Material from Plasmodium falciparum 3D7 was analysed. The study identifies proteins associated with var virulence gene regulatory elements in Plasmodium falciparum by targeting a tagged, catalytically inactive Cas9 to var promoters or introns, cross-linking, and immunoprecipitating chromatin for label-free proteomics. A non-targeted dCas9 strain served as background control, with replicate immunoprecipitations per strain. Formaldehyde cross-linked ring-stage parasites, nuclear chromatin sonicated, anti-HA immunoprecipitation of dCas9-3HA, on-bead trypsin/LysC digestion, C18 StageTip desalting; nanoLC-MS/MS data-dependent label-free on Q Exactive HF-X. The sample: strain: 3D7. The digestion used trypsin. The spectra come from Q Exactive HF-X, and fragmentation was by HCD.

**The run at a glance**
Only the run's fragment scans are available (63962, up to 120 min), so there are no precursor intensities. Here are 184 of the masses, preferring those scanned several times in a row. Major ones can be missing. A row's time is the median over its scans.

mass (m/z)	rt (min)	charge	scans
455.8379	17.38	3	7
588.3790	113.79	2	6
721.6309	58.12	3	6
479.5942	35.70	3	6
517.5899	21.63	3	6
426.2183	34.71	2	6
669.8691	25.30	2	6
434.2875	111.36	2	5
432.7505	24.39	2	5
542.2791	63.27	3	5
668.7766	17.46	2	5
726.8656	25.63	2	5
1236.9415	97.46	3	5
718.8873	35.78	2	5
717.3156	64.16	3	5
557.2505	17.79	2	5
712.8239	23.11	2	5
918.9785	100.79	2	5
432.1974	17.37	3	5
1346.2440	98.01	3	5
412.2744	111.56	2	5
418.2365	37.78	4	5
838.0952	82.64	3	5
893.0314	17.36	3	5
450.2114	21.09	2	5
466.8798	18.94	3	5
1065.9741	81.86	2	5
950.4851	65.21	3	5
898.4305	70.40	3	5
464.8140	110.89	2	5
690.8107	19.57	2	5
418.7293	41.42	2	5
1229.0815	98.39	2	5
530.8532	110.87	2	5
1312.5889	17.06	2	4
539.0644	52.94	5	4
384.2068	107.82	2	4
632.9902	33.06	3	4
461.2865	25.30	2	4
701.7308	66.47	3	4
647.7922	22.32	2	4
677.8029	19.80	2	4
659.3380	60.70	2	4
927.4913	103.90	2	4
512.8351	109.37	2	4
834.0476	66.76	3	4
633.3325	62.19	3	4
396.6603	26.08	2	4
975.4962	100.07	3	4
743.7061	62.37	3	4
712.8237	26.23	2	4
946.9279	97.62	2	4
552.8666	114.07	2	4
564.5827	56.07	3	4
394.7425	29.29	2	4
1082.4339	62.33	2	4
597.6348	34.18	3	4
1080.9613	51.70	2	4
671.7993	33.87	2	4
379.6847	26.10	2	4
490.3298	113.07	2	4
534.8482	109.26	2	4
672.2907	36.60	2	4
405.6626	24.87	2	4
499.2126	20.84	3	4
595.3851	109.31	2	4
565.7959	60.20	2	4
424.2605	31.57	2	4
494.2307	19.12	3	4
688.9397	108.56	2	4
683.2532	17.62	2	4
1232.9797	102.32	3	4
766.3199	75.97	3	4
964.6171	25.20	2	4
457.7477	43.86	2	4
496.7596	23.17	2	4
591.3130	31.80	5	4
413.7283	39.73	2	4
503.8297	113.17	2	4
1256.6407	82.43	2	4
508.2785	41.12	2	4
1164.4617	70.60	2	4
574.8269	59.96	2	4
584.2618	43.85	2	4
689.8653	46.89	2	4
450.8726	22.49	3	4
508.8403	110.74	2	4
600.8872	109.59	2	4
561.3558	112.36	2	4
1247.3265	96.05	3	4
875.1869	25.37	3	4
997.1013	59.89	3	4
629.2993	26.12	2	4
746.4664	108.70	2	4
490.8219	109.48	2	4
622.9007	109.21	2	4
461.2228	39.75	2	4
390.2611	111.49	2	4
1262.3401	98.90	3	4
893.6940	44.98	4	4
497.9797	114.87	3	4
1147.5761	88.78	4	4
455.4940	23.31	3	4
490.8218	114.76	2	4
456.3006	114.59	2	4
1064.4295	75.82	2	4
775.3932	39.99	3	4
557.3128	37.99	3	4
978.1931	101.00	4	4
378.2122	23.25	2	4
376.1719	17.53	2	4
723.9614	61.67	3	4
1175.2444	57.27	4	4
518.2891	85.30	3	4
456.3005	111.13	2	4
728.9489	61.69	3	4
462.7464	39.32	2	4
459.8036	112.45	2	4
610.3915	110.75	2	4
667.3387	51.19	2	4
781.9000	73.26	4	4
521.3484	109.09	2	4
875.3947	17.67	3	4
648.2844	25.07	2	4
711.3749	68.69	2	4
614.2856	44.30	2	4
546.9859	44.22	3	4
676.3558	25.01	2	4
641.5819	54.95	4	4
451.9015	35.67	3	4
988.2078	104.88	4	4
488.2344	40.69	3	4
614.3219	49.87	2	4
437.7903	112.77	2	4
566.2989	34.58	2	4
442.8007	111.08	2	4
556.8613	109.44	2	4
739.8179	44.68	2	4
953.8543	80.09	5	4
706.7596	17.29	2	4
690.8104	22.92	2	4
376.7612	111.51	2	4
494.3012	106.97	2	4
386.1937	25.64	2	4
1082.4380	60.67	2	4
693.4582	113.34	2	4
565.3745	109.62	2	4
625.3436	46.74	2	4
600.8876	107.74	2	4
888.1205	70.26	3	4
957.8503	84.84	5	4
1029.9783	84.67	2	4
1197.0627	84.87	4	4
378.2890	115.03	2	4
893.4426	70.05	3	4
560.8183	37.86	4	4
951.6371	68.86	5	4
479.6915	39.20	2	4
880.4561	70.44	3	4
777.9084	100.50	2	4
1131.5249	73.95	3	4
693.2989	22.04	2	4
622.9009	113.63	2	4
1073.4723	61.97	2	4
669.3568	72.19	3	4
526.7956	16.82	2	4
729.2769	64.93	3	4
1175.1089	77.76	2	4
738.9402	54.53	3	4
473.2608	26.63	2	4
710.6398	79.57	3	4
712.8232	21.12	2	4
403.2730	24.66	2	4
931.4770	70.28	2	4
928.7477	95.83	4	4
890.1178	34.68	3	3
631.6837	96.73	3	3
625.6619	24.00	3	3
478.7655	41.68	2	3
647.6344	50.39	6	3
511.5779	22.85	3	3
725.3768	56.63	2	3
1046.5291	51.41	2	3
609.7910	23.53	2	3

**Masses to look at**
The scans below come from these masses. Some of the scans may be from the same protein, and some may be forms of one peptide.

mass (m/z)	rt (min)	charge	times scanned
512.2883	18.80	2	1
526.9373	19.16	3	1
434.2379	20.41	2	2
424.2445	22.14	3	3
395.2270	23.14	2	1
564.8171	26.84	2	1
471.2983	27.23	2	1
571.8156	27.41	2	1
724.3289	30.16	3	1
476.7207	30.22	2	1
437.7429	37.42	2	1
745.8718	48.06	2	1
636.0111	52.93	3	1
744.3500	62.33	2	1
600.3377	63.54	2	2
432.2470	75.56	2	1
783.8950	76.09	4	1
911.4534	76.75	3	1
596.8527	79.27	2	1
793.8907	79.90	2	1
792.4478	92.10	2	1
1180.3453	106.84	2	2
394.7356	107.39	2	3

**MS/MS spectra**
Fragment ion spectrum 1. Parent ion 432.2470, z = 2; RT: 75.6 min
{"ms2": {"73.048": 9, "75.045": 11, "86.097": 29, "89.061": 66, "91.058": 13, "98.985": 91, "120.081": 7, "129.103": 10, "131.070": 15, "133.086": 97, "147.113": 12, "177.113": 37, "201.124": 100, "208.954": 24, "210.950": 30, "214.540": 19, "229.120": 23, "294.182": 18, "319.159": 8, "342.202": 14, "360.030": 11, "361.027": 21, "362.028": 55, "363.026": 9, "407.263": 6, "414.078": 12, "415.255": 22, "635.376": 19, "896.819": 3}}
Peak assignments:
86.097  imm. L/I
120.081  imm. F
129.103  y1-H2O
147.113  y1
201.124  a2
229.120  b2
294.182  y2
342.202  internal-IDL
407.263  y3
635.376  y5
Suggested sequence: DIDLLFK - 0.75; VEDIFIK - 0.15
More than one sequence is compatible with the scan.
Source protein: Zinc finger protein, putative (PF3D7_1008100, Q8IJW2), if the peptide is right

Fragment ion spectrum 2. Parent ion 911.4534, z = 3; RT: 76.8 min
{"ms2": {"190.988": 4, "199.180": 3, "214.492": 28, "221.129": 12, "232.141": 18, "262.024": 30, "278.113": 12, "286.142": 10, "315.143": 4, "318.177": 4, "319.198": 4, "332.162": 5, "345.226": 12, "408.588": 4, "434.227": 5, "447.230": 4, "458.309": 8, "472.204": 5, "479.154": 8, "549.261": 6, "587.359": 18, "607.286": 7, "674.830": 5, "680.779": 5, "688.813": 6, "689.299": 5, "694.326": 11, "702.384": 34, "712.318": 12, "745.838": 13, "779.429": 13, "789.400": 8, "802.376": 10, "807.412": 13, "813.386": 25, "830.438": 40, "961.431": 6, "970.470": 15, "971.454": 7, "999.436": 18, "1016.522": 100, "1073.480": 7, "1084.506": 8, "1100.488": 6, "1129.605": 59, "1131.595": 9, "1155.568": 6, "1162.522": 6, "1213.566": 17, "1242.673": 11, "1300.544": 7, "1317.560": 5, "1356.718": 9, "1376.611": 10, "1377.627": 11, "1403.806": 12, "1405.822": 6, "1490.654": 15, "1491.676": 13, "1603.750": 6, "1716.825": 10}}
Peak assignments:
232.141  y2
278.113  internal-YN
315.143  internal-WQ
345.226  y3
458.309  y4
587.359  y5
607.286  b10^2
688.813  b11^2
694.326  b6
702.384  y6
745.838  b12^2
789.400  b7-H2O
802.376  b13^2
807.412  b7
830.438  y7
970.470  b8
1016.522  y8
1084.506  b9
1129.605  y9
1213.566  b10
1242.673  y10
1356.718  y11
1376.611  b11
1490.654  b12
1603.750  b13
1716.825  b14
Suggested sequence: ISQNNHIYNEYNILWQDELLGR - 0.99
Source protein: WD repeat-containing protein, putative (PF3D7_1228800, Q8I5D0)

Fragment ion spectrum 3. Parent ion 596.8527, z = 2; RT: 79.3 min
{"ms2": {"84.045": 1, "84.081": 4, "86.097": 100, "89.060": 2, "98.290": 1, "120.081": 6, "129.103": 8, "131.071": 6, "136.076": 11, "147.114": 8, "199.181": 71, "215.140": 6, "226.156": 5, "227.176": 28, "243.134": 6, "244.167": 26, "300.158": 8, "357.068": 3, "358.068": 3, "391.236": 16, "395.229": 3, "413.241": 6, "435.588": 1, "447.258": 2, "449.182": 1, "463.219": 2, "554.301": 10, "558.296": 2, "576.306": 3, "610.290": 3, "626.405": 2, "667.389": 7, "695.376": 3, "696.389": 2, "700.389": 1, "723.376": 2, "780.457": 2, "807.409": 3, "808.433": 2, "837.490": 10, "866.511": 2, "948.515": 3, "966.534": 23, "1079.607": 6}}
Peak assignments:
84.045  imm. E-H2O
84.081  imm. K-NH3
86.097  imm. L/I
120.081  imm. F
129.103  y1-H2O
136.076  imm. Y
147.114  y1
199.181  a2
215.140  internal-LE-CO
226.156  y2-H2O
227.176  b2
243.134  internal-LE
244.167  y2
300.158  internal-LEG
391.236  y3
395.229  b4-H2O
413.241  b4
554.301  y4
667.389  y5
837.490  y7
948.515  y8-H2O
966.534  y8
Suggested sequence: ILEGIIYFPK - 0.99
Source protein: cAMP-dependent protein kinase catalytic subunit (PF3D7_0934800, Q7K6A0)

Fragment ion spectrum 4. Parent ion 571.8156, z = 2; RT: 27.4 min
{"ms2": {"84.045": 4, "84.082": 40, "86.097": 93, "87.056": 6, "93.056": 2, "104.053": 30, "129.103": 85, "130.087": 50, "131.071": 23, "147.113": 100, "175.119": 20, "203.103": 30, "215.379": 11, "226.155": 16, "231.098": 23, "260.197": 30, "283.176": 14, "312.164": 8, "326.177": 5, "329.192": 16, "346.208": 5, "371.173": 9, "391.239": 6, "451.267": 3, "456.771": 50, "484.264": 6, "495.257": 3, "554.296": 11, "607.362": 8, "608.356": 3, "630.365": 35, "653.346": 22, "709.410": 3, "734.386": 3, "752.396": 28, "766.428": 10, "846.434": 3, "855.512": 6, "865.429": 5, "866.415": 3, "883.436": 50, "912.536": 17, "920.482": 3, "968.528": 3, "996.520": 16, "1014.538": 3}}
Peak assignments:
84.045  imm. E-H2O
84.082  imm. K-NH3
86.097  imm. L/I
104.053  imm. M
129.103  y1-H2O
130.087  y1-NH3
147.113  y1
203.103  a2
226.155  internal-PK
231.098  b2
260.197  y2
283.176  internal-GPK
371.173  internal-PAAM
391.239  y3
456.771  y9^2
495.257  b5-H2O
630.365  y6
734.386  b8-H2O
752.396  b8
855.512  y8
865.429  b9-H2O
866.415  b9-NH3
883.436  b9
912.536  y9
968.528  a10
996.520  b10
Suggested sequence: TEGPKPAAMIK - 0.99
Source protein: 60S ribosomal protein L21 (PF3D7_1426000, Q8ILK3)

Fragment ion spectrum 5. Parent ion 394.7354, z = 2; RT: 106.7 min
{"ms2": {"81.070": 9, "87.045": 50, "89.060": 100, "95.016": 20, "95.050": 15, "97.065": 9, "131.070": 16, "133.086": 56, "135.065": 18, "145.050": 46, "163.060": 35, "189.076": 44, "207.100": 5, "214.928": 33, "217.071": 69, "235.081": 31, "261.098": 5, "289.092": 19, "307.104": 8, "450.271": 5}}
Peak assignments: none made
Suggested sequence: no confident match

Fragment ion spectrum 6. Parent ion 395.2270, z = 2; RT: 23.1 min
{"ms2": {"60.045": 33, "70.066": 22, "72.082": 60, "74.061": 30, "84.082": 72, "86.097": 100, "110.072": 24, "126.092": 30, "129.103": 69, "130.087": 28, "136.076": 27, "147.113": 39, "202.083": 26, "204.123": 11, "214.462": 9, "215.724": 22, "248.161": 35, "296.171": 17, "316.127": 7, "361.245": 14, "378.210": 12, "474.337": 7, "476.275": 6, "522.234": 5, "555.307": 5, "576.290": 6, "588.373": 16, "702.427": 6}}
Peak assignments:
60.045  a1
74.061  imm. T
84.082  imm. K-NH3
86.097  imm. L/I
129.103  y1-H2O
130.087  y1-NH3
147.113  y1
202.083  b2
248.161  y2
316.127  b3
361.245  y3
588.373  y5
Suggested sequence: SNNLITK - 0.50; SNNIITK - 0.50
Mass alone cannot separate the I and L versions.
Source protein: Putative amino acid transporter AAT1 (AAT1, C6KTD0)

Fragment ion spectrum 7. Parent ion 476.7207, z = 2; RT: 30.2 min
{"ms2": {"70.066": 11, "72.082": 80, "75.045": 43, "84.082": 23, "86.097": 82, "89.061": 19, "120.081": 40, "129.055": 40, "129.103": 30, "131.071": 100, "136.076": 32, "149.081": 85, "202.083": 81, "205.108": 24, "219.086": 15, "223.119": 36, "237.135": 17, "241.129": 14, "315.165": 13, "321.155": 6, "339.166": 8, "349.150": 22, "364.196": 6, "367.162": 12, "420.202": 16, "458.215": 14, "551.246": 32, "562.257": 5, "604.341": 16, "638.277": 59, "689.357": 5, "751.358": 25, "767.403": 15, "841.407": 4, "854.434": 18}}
Peak assignments:
86.097  imm. L/I
202.083  b2
315.165  b3
420.202  y3
551.246  y4
638.277  y5
751.358  y6
Suggested sequence: SNLSMMNR - 0.98
Source protein: FoP domain-containing protein, putative (PF3D7_0519700, C0H4F1)

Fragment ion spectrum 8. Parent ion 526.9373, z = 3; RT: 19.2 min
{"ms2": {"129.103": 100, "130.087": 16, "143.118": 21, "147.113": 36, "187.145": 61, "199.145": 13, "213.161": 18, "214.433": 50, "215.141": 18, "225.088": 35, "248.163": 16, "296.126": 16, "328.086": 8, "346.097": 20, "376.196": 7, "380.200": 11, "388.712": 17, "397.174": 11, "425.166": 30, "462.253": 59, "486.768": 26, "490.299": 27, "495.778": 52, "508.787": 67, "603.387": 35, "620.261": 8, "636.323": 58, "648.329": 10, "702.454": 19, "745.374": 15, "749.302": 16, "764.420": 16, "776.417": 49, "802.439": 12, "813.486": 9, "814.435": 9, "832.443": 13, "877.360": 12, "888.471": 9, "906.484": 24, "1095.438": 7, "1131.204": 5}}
Peak assignments:
129.103  y1-H2O
130.087  y1-NH3
147.113  y1
490.299  y4
603.387  y5
620.261  b6
702.454  y6
749.302  b7
813.486  y7-NH3
877.360  b8
Suggested sequence: KDSDSSEQVLTNKK - 0.90
Source protein: cAMP-dependent protein kinase catalytic subunit (PF3D7_0934800, Q7K6A0)

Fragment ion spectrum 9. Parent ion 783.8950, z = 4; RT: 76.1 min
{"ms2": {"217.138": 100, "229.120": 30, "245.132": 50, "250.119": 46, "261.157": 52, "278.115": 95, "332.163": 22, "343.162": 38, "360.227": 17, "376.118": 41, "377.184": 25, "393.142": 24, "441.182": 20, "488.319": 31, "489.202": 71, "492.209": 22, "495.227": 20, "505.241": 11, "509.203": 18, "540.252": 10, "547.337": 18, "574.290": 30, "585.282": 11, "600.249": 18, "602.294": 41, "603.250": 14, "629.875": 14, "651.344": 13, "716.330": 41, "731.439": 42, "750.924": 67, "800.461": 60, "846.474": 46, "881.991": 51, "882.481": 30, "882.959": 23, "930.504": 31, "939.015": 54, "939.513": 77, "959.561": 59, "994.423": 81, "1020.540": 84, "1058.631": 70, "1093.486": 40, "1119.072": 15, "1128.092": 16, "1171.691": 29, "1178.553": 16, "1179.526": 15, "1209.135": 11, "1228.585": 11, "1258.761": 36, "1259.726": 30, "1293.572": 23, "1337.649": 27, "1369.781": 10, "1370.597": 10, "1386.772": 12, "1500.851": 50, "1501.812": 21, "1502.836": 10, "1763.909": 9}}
Peak assignments:
217.138  a2
229.120  internal-DI
245.132  b2
250.119  internal-NY-CO
261.157  y2
278.115  internal-NY
343.162  internal-DIN
360.227  y3
376.118  internal-MED
377.184  internal-VYN
393.142  internal-NYD
441.182  internal-YNY
488.319  y4
489.202  b4
492.209  internal-NYDV
505.241  internal-YVNQ
540.252  internal-VYNY
574.290  a5
602.294  b5
629.875  y11^2
716.330  b6
731.439  y6
750.924  y13^2
800.461  y14^2
846.474  y7
881.991  y15^2
930.504  y16-NH3^2
939.015  y16^2
939.513  y16^2 isotope
959.561  y8
994.423  b8
1020.540  y17^2
1058.631  y9
1093.486  b9
1119.072  y19-NH3^2
1171.691  y10
1209.135  y20^2
1258.761  y11
1369.781  y12-NH3
1370.597  b11
1386.772  y12
1500.851  y13
Suggested sequence: IMEDINYDVYNYVNQSIVIDKDKVNK - 0.99
Source protein: ATP-dependent protease ATPase subunit ClpY (PF3D7_0907400, Q8I377)

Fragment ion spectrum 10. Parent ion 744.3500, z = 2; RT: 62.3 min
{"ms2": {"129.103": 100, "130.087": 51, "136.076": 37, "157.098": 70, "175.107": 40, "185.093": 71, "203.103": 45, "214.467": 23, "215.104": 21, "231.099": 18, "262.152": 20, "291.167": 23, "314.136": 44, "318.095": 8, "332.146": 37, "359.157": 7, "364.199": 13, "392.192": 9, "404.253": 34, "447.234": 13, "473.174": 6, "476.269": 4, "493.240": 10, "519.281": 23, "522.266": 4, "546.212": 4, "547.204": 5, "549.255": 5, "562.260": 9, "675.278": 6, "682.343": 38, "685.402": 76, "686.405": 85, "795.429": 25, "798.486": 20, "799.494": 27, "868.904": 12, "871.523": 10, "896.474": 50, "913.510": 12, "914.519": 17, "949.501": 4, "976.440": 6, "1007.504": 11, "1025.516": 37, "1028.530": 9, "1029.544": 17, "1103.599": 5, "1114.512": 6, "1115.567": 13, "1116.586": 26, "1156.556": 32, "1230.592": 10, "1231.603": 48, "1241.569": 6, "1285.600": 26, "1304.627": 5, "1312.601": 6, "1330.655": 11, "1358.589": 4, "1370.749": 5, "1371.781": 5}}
Peak assignments:
129.103  y1-H2O
130.087  y1-NH3
136.076  imm. Y
175.107  a2
185.093  b2-H2O
203.103  b2
231.099  internal-TE
291.167  y3
314.136  b3-H2O
332.146  b3
404.253  y4
519.281  y5
682.343  y6
795.429  y7
896.474  y8
1007.504  y9-H2O
1025.516  y9
1156.556  y10
1285.600  y11
Suggested sequence: TTEMETLYDLGSK - 0.99
Source protein: RuvB-like helicase (PF3D7_1362200, Q8ID85)

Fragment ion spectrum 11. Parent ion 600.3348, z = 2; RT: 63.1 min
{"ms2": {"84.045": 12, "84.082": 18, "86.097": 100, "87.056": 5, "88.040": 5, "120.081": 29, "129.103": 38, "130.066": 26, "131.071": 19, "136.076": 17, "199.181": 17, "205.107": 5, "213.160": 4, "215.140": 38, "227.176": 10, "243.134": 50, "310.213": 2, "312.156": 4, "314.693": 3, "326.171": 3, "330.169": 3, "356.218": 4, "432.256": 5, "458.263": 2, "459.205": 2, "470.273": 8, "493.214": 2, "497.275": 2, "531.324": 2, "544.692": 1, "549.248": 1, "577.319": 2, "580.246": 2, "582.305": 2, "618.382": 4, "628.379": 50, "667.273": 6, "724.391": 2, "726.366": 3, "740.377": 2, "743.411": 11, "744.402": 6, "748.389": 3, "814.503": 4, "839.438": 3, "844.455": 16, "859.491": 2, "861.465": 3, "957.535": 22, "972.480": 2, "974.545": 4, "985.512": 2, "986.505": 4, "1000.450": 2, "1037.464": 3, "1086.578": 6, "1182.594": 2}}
Peak assignments:
84.045  imm. E-H2O
86.097  imm. L/I
88.040  imm. D
215.140  a2
243.134  b2
312.156  internal-DPV
314.693  y6^2
356.218  b3
432.256  y4
459.205  internal-ELTD
531.324  y5
628.379  y6
743.411  y7
844.455  y8
957.535  y9
1086.578  y10
Suggested sequence: IELTDPVSLGR - 0.99
Source protein: Apicomplexan specific coiled coil protein (PF3D7_0513100, C0H4D5)

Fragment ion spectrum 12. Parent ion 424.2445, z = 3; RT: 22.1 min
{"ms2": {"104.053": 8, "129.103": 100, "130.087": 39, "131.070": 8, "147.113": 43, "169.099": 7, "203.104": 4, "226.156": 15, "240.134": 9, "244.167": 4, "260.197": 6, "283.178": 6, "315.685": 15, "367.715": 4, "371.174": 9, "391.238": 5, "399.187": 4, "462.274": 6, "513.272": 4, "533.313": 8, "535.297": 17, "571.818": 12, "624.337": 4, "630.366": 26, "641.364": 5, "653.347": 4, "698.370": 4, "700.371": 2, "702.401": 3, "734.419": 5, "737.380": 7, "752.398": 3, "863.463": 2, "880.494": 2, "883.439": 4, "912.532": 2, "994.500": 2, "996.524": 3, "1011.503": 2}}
Against scan 4, this peptide measures about 128.10 Da heavier. The peaks in common include that scan's y1, y2, y3, y6 and y9. Shifted by that mass: that scan's b8 to 880.494 (b9 here).
Peak assignments:
104.053  imm. M
129.103  y1-H2O
130.087  y1-NH3
147.113  y1
169.099  internal-PA
226.156  internal-PK
240.134  internal-PAA
260.197  y2
283.178  internal-GPK
315.685  y6^2
371.174  internal-PAAM
391.238  y3
399.187  b4-NH3
462.274  y4
513.272  b5
533.313  y5
571.818  y11^2
624.337  b6-NH3
630.366  y6
641.364  b6
863.463  b9-NH3
880.494  b9
912.532  y9
994.500  b10-NH3
Suggested sequence: KTEGPKPAAMIK - 0.99
Source protein: 60S ribosomal protein L21 (PF3D7_1426000, Q8ILK3)

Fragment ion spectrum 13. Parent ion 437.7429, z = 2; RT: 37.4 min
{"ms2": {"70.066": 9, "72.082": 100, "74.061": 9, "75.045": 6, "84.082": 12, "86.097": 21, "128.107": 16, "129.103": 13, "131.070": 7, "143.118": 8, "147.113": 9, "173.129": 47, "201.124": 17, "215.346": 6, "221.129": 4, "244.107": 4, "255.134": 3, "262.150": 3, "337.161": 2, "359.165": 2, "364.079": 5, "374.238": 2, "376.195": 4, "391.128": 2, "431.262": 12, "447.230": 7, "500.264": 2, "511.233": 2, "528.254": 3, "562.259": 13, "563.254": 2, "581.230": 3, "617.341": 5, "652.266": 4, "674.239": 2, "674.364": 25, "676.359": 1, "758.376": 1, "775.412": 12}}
Peak assignments:
84.082  imm. K-NH3
86.097  imm. L/I
129.103  y1-H2O
147.113  y1
374.238  y3
431.262  y4
617.341  y5
Suggested sequence: KEWGNIK - 0.90
Source protein: EMP1 protein (A0A5P1A0G0)

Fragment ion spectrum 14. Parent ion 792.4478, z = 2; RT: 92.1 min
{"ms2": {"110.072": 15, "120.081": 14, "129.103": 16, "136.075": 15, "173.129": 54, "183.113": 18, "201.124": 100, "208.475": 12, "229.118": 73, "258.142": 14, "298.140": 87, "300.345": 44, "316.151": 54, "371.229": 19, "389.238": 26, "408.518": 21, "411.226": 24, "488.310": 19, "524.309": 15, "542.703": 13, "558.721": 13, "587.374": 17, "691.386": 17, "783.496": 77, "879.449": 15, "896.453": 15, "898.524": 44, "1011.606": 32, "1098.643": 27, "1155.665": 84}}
Peak assignments: none made
Suggested sequence: unknown

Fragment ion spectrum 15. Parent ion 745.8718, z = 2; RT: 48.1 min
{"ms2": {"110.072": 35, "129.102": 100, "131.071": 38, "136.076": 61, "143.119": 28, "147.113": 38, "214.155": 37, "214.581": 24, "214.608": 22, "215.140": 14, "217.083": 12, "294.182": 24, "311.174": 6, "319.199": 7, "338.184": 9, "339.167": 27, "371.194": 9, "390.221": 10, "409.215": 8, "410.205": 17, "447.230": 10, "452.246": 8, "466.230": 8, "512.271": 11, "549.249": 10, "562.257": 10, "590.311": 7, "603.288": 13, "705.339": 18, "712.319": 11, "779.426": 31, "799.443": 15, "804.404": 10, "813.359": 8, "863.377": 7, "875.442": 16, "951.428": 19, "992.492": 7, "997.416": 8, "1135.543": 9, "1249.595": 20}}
Peak assignments:
110.072  imm. H
129.102  y1-H2O
147.113  y1
214.155  a2
294.182  y2
338.184  b3-H2O
339.167  b3-NH3
409.215  y3
410.205  b4-NH3
466.230  y4
603.288  y5
951.428  y8
1135.543  y10
1249.595  y11
Suggested sequence: QINALSNFHGDFK - 0.99
Source protein: glutamate--tRNA ligase (PF3D7_1349200, Q8IDK7)

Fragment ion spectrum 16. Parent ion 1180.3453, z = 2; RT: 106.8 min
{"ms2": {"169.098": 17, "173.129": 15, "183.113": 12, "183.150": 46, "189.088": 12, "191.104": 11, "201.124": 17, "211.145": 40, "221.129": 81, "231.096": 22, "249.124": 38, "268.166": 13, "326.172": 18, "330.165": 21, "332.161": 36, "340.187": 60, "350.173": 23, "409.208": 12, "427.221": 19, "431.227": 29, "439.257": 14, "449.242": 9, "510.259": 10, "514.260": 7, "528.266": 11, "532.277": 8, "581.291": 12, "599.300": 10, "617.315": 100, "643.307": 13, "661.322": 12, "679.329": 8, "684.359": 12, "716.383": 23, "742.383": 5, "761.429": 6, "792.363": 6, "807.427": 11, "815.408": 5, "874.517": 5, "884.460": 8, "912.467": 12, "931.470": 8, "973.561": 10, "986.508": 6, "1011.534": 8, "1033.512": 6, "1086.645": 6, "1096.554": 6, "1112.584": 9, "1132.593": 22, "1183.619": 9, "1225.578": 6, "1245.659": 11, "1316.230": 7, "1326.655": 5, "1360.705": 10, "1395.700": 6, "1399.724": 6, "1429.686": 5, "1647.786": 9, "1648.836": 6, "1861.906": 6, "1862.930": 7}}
Peak assignments: none made
Suggested sequence: unidentified

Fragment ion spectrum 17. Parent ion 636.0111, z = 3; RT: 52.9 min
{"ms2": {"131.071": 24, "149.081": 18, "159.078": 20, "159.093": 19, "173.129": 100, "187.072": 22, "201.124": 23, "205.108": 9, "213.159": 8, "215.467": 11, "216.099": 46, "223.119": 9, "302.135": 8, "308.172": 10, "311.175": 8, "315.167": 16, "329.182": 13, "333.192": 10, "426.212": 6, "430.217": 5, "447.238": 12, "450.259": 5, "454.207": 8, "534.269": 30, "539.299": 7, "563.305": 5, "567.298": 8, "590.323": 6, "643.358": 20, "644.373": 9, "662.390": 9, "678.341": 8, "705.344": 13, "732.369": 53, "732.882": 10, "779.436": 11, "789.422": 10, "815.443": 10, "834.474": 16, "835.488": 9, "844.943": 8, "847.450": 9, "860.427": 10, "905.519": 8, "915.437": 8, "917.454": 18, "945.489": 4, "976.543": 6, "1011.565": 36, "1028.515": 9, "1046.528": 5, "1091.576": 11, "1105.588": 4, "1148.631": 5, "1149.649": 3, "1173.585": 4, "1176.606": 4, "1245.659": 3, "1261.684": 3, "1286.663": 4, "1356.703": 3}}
Peak assignments:
159.093  imm. W
173.129  a2
201.124  b2
311.175  b3-H2O
329.182  b3
333.192  y2
447.238  y3
454.207  internal-TNTH
643.358  y5
732.882  y13^2
789.422  y14^2
815.443  y7
844.943  y15-NH3^2
1011.565  y9
1091.576  b10
1148.631  y10
1245.659  b12-H2O
Suggested sequence: SLQLTNTHPVATPVNWK - 0.99
Source protein: 1-cys peroxidoxin (1-CysPxn, Q9XXW9)

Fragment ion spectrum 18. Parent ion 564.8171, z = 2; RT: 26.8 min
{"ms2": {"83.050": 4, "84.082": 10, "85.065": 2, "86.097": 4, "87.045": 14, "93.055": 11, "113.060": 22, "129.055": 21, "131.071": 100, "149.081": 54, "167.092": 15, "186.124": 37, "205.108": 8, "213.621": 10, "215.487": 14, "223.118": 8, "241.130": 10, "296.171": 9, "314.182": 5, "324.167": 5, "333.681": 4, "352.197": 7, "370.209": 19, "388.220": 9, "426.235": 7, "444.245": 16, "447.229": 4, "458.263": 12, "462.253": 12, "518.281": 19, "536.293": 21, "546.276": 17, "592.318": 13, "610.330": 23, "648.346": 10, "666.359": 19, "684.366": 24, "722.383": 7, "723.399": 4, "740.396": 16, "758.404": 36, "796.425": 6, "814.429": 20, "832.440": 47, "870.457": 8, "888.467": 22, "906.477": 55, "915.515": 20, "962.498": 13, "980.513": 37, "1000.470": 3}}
Peak assignments: none made
Suggested sequence: unidentified

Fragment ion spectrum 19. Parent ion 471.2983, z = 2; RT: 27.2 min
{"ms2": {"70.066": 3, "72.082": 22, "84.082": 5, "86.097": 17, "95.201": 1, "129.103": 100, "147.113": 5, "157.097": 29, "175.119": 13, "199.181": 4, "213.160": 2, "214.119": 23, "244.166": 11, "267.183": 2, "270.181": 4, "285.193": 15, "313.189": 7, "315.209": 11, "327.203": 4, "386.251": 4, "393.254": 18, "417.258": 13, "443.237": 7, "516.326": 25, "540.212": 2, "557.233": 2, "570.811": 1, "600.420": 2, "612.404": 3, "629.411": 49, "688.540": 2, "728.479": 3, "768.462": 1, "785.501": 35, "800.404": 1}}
Peak assignments:
72.082  imm. V
84.082  imm. K-NH3
86.097  imm. L/I
129.103  a2
157.097  b2
175.119  y1
213.160  internal-VL
214.119  b3
270.181  internal-GVL
285.193  a4
313.189  b4
315.209  y5^2
327.203  internal-LVN
393.254  y7^2
417.258  y3
516.326  y4
629.411  y5
728.479  y6
785.501  y7
Suggested sequence: GVGVLVNKR - 0.99
Source protein: 60S ribosomal protein L21 (PF3D7_1426000, Q8ILK3)

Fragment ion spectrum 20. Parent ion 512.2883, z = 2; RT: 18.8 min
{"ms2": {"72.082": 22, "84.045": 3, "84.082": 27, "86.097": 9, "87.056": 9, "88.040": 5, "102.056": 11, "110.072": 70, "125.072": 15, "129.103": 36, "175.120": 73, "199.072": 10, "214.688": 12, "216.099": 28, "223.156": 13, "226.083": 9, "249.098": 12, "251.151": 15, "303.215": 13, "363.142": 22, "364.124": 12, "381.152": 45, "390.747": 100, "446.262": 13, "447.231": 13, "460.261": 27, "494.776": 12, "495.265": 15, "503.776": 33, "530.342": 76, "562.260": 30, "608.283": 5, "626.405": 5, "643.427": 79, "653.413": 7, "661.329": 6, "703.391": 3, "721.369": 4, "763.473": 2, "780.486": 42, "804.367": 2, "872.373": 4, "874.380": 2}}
Peak assignments:
84.045  imm. E-H2O
84.082  imm. K-NH3
86.097  imm. L/I
87.056  a1
102.056  imm. E
110.072  imm. H
175.120  y1
216.099  a2
223.156  internal-HI-CO
226.083  b2-H2O
251.151  internal-HI
303.215  y2
363.142  b3-H2O
364.124  b3-NH3
381.152  b3
390.747  y6^2
446.262  y7-H2O^2
503.776  p-NH3^2
530.342  y4
608.283  b5
626.405  y5-NH3
643.427  y5
721.369  b6
780.486  y6
Suggested sequence: NEHINIKR - 0.99
Source protein: 60S ribosomal protein L21 (PF3D7_1426000, Q8ILK3)

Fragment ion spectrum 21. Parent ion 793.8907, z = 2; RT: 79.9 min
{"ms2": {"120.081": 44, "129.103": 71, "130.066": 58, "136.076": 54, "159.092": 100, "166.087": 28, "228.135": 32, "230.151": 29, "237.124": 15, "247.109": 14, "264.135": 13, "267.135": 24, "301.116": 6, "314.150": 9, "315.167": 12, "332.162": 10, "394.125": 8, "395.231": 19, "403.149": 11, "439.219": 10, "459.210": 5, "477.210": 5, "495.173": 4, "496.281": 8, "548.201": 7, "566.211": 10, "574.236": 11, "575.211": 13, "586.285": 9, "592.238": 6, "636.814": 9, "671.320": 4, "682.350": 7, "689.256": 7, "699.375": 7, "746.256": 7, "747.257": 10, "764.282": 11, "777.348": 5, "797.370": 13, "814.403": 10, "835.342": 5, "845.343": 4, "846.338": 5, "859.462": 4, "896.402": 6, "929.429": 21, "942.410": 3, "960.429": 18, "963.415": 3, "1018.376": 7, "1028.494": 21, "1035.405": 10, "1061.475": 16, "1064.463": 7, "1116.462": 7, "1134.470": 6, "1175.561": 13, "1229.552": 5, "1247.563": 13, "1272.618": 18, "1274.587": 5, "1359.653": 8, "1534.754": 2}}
Peak assignments:
120.081  imm. F
129.103  y1-H2O
136.076  imm. Y
228.135  b2
314.150  internal-SPF-H2O
315.167  b3
332.162  internal-SPF
439.219  y3
586.285  y4
636.814  y10^2
671.320  y11-H2O^2
682.350  y5-NH3
699.375  y5
797.370  y6-NH3
814.403  y6
929.429  y7
1028.494  y8
1175.561  y9
1272.618  y10
1359.653  y11
Suggested sequence: LNSPFVDDLFYEK - 0.99
Source protein: WD repeat-containing protein, putative (PF3D7_1228800, Q8I5D0)

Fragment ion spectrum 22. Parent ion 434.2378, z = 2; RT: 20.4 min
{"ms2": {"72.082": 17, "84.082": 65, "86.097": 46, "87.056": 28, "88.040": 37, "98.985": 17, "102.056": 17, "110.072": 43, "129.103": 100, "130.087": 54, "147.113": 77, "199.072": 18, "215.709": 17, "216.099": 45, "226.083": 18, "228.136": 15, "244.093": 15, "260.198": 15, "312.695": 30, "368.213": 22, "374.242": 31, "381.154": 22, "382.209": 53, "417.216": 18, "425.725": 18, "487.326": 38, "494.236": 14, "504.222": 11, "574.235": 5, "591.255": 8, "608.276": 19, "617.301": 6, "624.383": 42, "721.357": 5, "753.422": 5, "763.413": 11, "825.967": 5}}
Compared with scan 20, the neutral mass is about 156.10 Da lighter. Shared peaks include that scan's b3, b5 and b6. Moved by the same mass, divided by the ion's charge: scan 20's y2 to 147.113 (y1 here), y4 to 374.242 (y3 here), y5 to 487.326 (y4 here), y6 to 624.383 (y5 here), y6^2 to 312.695 (y5^2 here).
Peak assignments:
84.082  imm. K-NH3
86.097  imm. L/I
87.056  a1
102.056  imm. E
110.072  imm. H
129.103  y1-H2O
130.087  y1-NH3
147.113  y1
216.099  a2
226.083  b2-H2O
228.136  internal-IN
244.093  b2
260.198  y2
312.695  y5^2
368.213  y6-H2O^2
374.242  y3
381.154  b3
425.725  p-NH3^2
487.326  y4
494.236  b4
591.255  b5-NH3
608.276  b5
624.383  y5
721.357  b6
753.422  y6
Suggested sequence: NEHINIK - 0.99
Source protein: 60S ribosomal protein L21 (PF3D7_1426000, Q8ILK3)

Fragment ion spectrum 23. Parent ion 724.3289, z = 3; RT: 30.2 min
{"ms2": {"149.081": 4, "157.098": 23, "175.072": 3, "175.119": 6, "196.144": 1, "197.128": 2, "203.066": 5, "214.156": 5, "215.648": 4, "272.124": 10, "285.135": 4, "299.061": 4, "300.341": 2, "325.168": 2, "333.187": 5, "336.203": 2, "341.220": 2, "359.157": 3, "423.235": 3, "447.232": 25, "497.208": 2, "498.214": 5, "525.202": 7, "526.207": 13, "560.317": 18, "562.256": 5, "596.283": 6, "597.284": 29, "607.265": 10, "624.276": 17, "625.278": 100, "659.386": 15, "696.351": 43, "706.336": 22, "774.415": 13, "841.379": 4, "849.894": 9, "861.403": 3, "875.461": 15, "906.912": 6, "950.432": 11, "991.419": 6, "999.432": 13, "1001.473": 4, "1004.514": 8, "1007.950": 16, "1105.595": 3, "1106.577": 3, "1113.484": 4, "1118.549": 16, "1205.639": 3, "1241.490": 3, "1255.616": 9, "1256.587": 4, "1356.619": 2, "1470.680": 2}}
Peak assignments:
157.098  b2
175.072  internal-DS-CO
175.119  y1
203.066  internal-DS
272.124  b3
333.187  y3
359.157  b4
447.232  y4
560.317  y5
659.386  y6
774.415  y7
841.379  y15-NH3^2
849.894  y15^2
875.461  y8
906.912  y16^2
950.432  y17^2
999.432  y18-NH3^2
1004.514  y9
1007.950  y18^2
1118.549  y10
1255.616  y11
Suggested sequence: GVDSNNNNTHNETDVINSAR - 0.99
Source protein: hydroxyethylthiazole kinase (PF3D7_1239600, Q8I527)

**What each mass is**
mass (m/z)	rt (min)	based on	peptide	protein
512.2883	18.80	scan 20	NEHINIKR	60S ribosomal protein L21 (Q8ILK3)
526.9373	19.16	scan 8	KDSDSSEQVLTNKK	cAMP-dependent protein kinase catalytic subunit (Q7K6A0)
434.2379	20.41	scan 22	NEHINIK	60S ribosomal protein L21 (Q8ILK3)
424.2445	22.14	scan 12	KTEGPKPAAMIK	60S ribosomal protein L21 (Q8ILK3)
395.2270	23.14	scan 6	SNNLITK (I or L uncertain)	AAT1
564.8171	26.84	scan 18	unassigned	-
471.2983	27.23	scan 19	GVGVLVNKR	60S ribosomal protein L21 (Q8ILK3)
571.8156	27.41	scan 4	TEGPKPAAMIK	60S ribosomal protein L21 (Q8ILK3)
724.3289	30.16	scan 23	GVDSNNNNTHNETDVINSAR	hydroxyethylthiazole kinase (Q8I527)
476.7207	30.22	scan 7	SNLSMMNR	FoP domain-containing protein, putative (C0H4F1)
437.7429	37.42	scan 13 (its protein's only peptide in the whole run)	KEWGNIK	EMP1 protein (A0A5P1A0G0) (rests on one peptide)
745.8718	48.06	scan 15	QINALSNFHGDFK	glutamate--tRNA ligase (Q8IDK7)
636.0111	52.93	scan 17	SLQLTNTHPVATPVNWK	1-CysPxn
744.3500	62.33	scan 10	TTEMETLYDLGSK	RuvB-like helicase (Q8ID85)
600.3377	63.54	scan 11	IELTDPVSLGR	Apicomplexan specific coiled coil protein (C0H4D5)
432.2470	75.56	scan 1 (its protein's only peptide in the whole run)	DIDLLFK (uncertain)	Zinc finger protein, putative (Q8IJW2), if the peptide is right (rests on one peptide)
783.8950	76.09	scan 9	IMEDINYDVYNYVNQSIVIDKDKVNK	ATP-dependent protease ATPase subunit ClpY (Q8I377)
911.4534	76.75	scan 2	ISQNNHIYNEYNILWQDELLGR	WD repeat-containing protein, putative (Q8I5D0)
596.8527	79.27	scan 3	ILEGIIYFPK	cAMP-dependent protein kinase catalytic subunit (Q7K6A0)
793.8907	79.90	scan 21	LNSPFVDDLFYEK	WD repeat-containing protein, putative (Q8I5D0)
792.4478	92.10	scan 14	unassigned	-
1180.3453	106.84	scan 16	unassigned	-
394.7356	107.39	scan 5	unassigned	-

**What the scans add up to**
- Scans 2 and 21: 2 peptides of WD repeat-containing protein, putative (PF3D7_1228800, Q8I5D0). These scans cover residues 2063-2084 and 2625-2637 of its 3209 residues.
- Scans 3 and 8: 2 peptides of cAMP-dependent protein kinase catalytic subunit (PF3D7_0934800, Q7K6A0). These scans cover residues 13-26 and 242-251 of its 342 residues.
- Scans 4, 12, 19, 20 and 22: 5 peptides of 60S ribosomal protein L21 (PF3D7_1426000, Q8ILK3). These scans cover residues 72-80 and 124-143 of its 161 residues.